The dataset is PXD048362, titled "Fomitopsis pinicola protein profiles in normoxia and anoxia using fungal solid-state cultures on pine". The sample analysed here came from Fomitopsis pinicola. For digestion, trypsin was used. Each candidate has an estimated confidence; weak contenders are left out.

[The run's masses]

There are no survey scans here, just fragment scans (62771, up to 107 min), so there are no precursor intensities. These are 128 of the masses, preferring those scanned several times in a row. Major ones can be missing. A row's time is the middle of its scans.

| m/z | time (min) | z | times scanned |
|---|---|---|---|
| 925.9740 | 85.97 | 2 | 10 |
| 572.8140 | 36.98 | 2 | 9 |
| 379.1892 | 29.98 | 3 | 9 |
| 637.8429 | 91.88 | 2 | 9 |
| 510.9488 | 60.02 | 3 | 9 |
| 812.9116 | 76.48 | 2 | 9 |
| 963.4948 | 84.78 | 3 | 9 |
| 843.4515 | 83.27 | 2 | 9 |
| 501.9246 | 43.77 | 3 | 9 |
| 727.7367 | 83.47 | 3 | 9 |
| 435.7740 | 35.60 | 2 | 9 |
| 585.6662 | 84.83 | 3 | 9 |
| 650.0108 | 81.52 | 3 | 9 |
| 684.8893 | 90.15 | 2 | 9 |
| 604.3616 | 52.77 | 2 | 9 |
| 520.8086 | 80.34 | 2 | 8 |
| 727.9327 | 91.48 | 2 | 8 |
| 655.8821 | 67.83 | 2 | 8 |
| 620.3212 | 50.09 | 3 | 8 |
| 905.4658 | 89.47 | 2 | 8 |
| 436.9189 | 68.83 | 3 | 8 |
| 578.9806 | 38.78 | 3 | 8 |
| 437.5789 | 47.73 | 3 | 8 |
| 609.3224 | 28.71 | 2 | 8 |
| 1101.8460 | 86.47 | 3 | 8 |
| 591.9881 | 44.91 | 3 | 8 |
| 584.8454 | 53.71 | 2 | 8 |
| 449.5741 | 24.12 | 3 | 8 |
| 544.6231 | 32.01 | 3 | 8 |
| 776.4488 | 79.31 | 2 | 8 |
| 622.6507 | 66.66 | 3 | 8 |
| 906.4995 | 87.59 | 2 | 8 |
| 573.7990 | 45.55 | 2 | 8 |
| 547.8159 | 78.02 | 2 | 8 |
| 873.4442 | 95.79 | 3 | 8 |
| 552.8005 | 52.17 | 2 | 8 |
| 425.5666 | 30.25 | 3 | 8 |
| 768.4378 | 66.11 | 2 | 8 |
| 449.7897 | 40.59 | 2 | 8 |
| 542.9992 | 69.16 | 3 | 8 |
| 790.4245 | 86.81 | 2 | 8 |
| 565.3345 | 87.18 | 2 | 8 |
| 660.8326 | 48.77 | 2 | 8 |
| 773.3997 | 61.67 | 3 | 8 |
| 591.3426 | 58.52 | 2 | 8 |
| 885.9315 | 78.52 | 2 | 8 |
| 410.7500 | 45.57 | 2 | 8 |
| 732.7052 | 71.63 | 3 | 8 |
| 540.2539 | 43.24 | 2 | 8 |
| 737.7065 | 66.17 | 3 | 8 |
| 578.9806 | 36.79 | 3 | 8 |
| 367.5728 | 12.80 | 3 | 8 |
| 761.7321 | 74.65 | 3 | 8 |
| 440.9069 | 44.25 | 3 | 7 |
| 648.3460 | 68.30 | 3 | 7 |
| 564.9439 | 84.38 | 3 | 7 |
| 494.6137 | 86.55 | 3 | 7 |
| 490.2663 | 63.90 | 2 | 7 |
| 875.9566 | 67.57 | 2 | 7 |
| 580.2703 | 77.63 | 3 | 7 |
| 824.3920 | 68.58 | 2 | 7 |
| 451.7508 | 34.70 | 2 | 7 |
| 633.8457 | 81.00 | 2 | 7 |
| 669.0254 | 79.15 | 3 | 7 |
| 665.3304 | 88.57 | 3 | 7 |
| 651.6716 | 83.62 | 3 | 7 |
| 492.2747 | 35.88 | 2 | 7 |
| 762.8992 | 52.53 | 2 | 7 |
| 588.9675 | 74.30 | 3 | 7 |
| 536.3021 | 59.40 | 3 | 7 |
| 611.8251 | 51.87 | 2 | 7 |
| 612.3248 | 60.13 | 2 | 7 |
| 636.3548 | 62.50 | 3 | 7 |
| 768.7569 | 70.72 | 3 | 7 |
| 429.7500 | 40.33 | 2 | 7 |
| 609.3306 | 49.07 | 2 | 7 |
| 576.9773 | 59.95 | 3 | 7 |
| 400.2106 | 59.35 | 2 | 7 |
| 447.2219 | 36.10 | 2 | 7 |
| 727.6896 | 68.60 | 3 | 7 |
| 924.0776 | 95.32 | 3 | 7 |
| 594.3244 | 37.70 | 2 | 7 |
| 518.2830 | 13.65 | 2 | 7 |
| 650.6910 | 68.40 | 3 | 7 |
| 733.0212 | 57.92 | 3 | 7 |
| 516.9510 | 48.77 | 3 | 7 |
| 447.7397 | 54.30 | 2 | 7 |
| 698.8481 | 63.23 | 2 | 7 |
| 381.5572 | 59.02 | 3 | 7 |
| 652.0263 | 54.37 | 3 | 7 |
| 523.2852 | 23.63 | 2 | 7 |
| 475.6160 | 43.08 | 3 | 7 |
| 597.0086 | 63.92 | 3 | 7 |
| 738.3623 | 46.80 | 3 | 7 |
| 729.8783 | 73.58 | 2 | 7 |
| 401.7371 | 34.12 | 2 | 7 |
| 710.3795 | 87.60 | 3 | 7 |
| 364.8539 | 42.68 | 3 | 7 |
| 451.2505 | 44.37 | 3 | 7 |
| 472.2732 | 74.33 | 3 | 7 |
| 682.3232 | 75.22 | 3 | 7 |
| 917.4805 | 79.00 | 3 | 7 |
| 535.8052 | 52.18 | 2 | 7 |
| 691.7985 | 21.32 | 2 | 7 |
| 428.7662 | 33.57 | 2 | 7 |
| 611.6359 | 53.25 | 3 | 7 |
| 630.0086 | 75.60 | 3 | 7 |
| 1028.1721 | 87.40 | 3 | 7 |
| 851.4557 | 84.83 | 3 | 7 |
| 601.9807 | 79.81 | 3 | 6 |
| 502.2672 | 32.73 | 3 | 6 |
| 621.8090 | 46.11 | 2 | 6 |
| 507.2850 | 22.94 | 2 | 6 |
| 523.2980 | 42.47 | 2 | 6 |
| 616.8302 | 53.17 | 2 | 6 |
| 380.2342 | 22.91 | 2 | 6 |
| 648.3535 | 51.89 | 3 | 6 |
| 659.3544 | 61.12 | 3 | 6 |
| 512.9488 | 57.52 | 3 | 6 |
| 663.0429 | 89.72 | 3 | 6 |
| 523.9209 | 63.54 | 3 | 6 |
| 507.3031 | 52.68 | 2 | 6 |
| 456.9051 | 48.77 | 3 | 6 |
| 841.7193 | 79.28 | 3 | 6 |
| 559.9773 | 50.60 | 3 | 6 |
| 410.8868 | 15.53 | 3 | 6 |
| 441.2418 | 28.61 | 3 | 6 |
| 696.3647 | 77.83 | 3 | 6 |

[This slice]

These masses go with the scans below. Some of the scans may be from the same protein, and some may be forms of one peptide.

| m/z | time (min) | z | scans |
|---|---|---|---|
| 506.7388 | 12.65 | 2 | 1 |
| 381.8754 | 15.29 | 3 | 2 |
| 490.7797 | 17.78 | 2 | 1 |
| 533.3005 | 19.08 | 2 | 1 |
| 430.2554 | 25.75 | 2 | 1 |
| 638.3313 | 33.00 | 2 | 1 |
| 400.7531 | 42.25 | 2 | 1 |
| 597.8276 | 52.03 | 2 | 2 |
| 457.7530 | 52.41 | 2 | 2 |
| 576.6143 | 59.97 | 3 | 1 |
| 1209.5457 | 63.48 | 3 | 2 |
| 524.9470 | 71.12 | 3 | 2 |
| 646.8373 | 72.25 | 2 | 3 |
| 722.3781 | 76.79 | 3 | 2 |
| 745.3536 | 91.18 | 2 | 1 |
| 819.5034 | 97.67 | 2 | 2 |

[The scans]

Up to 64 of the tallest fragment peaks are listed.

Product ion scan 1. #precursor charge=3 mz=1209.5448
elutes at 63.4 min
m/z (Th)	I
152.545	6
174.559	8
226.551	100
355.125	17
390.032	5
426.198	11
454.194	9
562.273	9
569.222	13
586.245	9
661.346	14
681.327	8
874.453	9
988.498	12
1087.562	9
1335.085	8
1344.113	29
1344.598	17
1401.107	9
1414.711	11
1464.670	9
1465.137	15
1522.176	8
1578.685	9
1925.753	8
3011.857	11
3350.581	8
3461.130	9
Proposed peptide: QGADVDIGANPSAEDQDEGVEDGAAQVNNVVYSHR (confidence 90%)
Ions assigned: 355.125: b4-NH3; 454.194: b5-NH3; 562.273: y4; 569.222: b6-NH3; 586.245: b6; 661.346: y5; 681.327: b7-H2O; 874.453: y7; 988.498: y8; 1087.562: y9; 1335.085: y25-NH3^2+; 1414.711: y13; 1464.670: y28^2+; 1578.685: y30^2+

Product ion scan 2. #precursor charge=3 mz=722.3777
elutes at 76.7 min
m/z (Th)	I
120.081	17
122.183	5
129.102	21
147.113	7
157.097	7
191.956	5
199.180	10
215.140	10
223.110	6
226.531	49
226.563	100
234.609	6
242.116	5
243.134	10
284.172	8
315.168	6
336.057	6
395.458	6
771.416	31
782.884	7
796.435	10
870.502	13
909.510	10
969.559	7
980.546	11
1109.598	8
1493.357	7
Proposed peptide: GVLSNLTDQQEAIEAAIQHK (confidence 90%)
Ions assigned: 129.102: a2; 147.113: y1; 157.097: b2; 284.172: y2; 315.168: int. LSN; 782.884: y14-NH3^2+; 796.435: y7; 909.510: y8; 980.546: y9; 1109.598: y10

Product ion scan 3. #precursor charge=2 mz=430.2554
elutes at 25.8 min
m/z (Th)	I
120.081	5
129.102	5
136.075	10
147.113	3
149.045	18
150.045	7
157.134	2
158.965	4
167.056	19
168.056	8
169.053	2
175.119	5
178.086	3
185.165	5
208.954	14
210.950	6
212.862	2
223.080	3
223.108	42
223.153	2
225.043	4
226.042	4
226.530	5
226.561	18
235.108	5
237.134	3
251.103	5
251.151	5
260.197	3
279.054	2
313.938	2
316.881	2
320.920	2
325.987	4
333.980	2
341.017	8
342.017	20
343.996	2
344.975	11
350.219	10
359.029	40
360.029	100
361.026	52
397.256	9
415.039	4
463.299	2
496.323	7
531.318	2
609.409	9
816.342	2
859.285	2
Proposed peptide: SYLVHLK (confidence 98%)
Ions assigned: 129.102: y1-H2O; 136.075: imm Y; 147.113: y1; 223.108: a2; 251.103: b2; 260.197: y2; 397.256: y3; 496.323: y4; 609.409: y5

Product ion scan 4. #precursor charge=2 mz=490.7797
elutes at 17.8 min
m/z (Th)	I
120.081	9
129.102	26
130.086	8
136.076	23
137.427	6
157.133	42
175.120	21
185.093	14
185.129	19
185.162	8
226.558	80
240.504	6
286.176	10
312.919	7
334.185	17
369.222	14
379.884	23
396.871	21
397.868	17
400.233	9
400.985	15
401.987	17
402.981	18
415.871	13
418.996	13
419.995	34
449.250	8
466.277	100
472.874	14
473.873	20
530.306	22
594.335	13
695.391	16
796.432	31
Proposed peptide: ALTTQPPPR (confidence 99%)
Ions assigned: 157.133: a2; 175.120: y1; 185.129: b2; 286.176: b3; 369.222: y3; 449.250: y4-NH3; 466.277: y4; 594.335: y5; 695.391: y6; 796.432: y7

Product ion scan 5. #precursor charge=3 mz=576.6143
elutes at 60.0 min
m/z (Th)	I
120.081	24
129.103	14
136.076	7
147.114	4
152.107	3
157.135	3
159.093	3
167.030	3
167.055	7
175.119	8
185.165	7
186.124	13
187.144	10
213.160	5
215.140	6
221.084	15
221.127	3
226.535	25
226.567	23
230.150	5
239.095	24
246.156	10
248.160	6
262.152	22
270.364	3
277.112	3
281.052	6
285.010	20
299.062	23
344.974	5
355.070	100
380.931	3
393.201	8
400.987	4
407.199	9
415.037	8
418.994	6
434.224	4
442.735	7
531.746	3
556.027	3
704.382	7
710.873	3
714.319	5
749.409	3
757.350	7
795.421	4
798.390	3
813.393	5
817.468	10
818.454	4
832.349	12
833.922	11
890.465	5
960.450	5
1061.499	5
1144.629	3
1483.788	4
Proposed peptide: LTFGTFTKYEYDSR (confidence 90%)
Ions assigned: 120.081: imm F; 136.076: imm Y; 175.119: y1; 187.144: a2; 215.140: b2; 262.152: y2; 757.350: y12^2+; 832.349: y6; 960.450: y7; 1061.499: y8
Apparently also in the isolation window: HGDKFEVVIVEDITK (3+, m/z 576.98): 147.114: y1; 248.160: y2; 704.382: y6; 714.319: b6; 813.393: b7; 817.468: y7

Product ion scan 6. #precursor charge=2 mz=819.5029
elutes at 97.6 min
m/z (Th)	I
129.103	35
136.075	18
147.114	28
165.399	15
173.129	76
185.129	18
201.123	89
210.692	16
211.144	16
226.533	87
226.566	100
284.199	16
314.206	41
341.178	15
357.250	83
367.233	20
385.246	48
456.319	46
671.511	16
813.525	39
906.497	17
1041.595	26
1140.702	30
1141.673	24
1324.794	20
Proposed peptide: TVLALVNNPFIVPLK (confidence 99%)
Ions assigned: 129.103: y1-H2O; 147.114: y1; 173.129: a2; 185.129: int. LA; 201.123: b2; 211.144: int. PL; 284.199: int. VLA; 314.206: b3; 357.250: y3; 367.233: b4-H2O; 385.246: b4; 456.319: y4; 813.525: y7; 1041.595: y9; 1324.794: y12

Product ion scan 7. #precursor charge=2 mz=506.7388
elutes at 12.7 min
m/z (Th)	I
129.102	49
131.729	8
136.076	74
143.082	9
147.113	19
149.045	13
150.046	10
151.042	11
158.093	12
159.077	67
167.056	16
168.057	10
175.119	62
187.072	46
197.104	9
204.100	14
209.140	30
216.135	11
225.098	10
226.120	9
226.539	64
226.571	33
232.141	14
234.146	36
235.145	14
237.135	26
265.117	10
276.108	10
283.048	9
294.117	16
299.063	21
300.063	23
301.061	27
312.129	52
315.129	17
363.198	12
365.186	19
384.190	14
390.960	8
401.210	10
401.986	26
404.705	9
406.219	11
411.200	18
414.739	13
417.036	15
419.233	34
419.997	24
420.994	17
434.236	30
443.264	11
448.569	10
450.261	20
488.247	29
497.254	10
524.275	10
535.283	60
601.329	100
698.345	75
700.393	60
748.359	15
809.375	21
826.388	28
Proposed peptide: DAQYTATSR (confidence 99%)
Ions assigned: 136.076: imm Y; 158.093: y1-NH3; 159.077: a2; 175.119: y1; 187.072: b2; 315.129: b3; 363.198: y3; 404.705: y7-H2O^2+; 434.236: y4; 535.283: y5; 698.345: y6; 809.375: y7-NH3

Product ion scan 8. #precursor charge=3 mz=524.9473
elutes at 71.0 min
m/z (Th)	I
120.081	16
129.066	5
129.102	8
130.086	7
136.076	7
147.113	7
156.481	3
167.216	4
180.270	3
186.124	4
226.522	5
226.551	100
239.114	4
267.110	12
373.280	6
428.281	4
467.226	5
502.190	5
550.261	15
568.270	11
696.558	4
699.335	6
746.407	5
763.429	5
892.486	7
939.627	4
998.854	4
Proposed peptide: HESLTIEQFDLLK (confidence 99%)
Ions assigned: 120.081: imm F; 129.102: y1-H2O; 130.086: y1-NH3; 147.113: y1; 239.114: a2; 267.110: b2; 373.280: y3; 467.226: b4; 550.261: b5-H2O; 568.270: b5; 746.407: y6-NH3; 763.429: y6; 892.486: y7

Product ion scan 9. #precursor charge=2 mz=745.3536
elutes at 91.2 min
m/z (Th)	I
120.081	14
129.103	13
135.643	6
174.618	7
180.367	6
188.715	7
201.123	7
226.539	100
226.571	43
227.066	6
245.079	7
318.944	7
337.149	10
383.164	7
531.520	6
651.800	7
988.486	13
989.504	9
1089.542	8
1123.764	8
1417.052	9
Proposed peptide: EDGVTPYFTFWK (confidence 90%)
Ions assigned: 120.081: imm F; 129.103: y1-H2O; 227.066: b2-H2O; 245.079: b2; 988.486: y7; 1089.542: y8

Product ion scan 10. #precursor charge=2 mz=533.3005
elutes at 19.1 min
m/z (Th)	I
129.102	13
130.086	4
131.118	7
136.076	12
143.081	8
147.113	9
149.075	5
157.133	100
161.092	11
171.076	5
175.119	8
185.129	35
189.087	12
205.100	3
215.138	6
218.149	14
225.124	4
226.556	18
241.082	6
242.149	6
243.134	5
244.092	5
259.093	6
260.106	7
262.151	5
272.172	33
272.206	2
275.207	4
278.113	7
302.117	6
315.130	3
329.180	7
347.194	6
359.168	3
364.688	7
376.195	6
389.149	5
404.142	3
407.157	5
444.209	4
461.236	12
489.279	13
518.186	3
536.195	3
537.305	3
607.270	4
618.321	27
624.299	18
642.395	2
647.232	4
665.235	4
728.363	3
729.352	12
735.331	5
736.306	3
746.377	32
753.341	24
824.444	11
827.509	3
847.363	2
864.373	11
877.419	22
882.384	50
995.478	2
Proposed peptide: LQSTVFDKK (confidence 90%)
Ions assigned: 129.102: y1-H2O; 130.086: y1-NH3; 147.113: y1; 225.124: b2-NH3; 242.149: b2; 275.207: y2; 329.180: b3; 537.305: y4; 824.444: y7
Apparently also in the isolation window: ALEEYNEAK (2+, m/z 533.76): 185.129: b2; 218.149: y2; 347.194: y3; 461.236: y4; 624.299: y5; 753.341: y6; 882.384: y7

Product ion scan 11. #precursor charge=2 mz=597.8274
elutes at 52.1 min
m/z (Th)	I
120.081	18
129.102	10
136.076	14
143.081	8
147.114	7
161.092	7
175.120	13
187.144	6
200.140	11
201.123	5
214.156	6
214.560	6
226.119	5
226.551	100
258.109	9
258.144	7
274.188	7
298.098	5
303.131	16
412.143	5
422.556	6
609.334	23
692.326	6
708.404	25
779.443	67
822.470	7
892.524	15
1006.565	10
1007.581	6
Proposed peptide: TSNIAVSAYLR (confidence 99%)
Ions assigned: 136.076: imm Y; 161.092: a2; 175.120: y1; 258.144: int. AVS; 303.131: b3; 609.334: y5; 708.404: y6; 779.443: y7; 892.524: y8; 1006.565: y9

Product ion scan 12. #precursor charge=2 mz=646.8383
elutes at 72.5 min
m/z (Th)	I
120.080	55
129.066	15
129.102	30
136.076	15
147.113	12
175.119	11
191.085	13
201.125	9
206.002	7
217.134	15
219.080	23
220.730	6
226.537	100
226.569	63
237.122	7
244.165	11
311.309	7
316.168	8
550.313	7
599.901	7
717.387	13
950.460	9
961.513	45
Proposed peptide: unassigned

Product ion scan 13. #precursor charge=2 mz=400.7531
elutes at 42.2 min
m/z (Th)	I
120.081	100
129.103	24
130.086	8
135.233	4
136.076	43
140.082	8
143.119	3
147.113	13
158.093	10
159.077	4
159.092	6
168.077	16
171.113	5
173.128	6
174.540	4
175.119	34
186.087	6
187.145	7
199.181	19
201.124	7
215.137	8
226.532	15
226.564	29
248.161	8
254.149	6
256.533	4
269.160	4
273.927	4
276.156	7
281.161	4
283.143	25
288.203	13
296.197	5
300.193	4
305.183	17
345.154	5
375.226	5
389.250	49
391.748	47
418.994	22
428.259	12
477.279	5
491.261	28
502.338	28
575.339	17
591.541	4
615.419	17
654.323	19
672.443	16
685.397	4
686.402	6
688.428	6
Proposed peptide: QGLLTIR (confidence 99%)
Ions assigned: 158.093: a2; 168.077: b2-H2O; 175.119: y1; 186.087: b2; 281.161: b3-H2O; 288.203: y2; 389.250: y3; 391.748: precursor-H2O^2+; 502.338: y4; 615.419: y5; 672.443: y6

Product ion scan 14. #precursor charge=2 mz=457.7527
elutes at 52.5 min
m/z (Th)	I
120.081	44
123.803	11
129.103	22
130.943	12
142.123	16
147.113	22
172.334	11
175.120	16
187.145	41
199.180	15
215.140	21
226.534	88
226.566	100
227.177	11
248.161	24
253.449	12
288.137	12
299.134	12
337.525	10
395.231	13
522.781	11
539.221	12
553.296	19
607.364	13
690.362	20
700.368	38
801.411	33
Proposed peptide: LTFGTFTK (confidence 99%)
Ions assigned: 120.081: imm F; 129.103: y1-H2O; 147.113: y1; 187.145: a2; 215.140: b2; 248.161: y2; 395.231: y3; 553.296: y5; 700.368: y6; 801.411: y7

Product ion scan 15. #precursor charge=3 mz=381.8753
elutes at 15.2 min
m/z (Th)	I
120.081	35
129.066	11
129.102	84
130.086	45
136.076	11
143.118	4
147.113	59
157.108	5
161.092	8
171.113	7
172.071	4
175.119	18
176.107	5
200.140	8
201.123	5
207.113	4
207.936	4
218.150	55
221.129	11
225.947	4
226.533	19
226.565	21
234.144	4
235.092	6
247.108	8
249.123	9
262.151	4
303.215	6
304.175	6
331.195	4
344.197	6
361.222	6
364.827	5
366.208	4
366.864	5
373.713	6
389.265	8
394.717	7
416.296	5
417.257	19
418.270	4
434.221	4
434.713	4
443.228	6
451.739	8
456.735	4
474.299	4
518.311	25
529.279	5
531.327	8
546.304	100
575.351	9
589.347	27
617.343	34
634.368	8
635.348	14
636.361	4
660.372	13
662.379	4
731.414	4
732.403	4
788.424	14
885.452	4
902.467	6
Proposed peptide: LGANGAEDIKR (confidence 90%)
Ions assigned: 143.118: a2; 157.108: y1-H2O; 171.113: b2; 175.119: y1; 200.140: y3-NH3^2+; 303.215: y2; 366.208: y6^2+; 394.717: y7^2+; 416.296: y3; 443.228: y8-NH3^2+; 451.739: y8^2+; 531.327: y4; 660.372: y5; 731.414: y6; 788.424: y7; 885.452: y8-NH3; 902.467: y8

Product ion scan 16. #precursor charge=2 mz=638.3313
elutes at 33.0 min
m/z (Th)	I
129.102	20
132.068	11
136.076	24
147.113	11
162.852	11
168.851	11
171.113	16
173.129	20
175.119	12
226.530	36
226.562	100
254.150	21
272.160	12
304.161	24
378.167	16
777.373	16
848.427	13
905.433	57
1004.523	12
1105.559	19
Proposed peptide: AVTVGASTLGDER (confidence 99%)
Ions assigned: 171.113: b2; 175.119: y1; 254.150: b3-H2O; 272.160: b3; 304.161: y2; 777.373: y7; 905.433: y9

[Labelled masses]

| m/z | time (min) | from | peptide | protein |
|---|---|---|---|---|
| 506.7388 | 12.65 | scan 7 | DAQYTATSR | Ubiquitin carboxyl-terminal hydrolase (S8FKS9) |
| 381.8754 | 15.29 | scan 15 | LGANGAEDIKR | non-specific serine/threonine protein kinase (S8FUH0) |
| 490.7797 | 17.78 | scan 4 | ALTTQPPPR | non-specific serine/threonine protein kinase (S8FUH0) |
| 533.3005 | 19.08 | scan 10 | LQSTVFDKK | Translationally-controlled tumor protein homolog (S8EHU9) |
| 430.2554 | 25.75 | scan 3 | SYLVHLK | Translationally-controlled tumor protein homolog (S8EHU9) |
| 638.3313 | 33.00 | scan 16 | AVTVGASTLGDER | Peptidase S8/S53 domain-containing protein (S8EBS2) |
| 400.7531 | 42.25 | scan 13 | QGLLTIR | non-specific serine/threonine protein kinase (S8FUH0) |
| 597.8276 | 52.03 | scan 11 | TSNIAVSAYLR | non-specific serine/threonine protein kinase (S8FUH0) |
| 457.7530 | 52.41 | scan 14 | LTFGTFTK | Peptidase S8/S53 domain-containing protein (S8EBS2) |
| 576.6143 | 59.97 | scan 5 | LTFGTFTKYEYDSR | Peptidase S8/S53 domain-containing protein (S8EBS2) |
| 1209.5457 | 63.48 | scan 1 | QGADVDIGANPSAEDQDEGVEDGAAQVNNVVYSHR | Translationally-controlled tumor protein homolog (S8EHU9) |
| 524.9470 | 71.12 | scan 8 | HESLTIEQFDLLK | non-specific serine/threonine protein kinase (S8FUH0) |
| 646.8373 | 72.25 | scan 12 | unassigned | - |
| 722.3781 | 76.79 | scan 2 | GVLSNLTDQQEAIEAAIQHK | Uncharacterized protein (S8DSH1) |
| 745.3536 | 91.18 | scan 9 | EDGVTPYFTFWK | Translationally-controlled tumor protein homolog (S8EHU9) |
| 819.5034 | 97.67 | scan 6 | TVLALVNNPFIVPLK | non-specific serine/threonine protein kinase (S8FUH0) |

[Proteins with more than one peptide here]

- Scans 1, 3, 9 and 10: 4 peptides of Translationally-controlled tumor protein homolog (FOMPIDRAFT_1022332, S8EHU9, Fomitopsis schrenkii). These scans cover residues 39-89 and 149-160 of its 168 residues.
- Scans 4, 6, 8, 11, 13 and 15: 6 peptides of non-specific serine/threonine protein kinase (FOMPIDRAFT_1021646, S8FUH0, Fomitopsis schrenkii). These scans cover residues 46-52, 74-82, 134-144, 200-212, 259-273 and 450-460 of its 545 residues.
- Scans 5, 14 and 16: 3 peptides of Peptidase S8/S53 domain-containing protein (FOMPIDRAFT_1022793, S8EBS2, Fomitopsis schrenkii). These scans cover residues 164-177 and 341-353 of its 507 residues.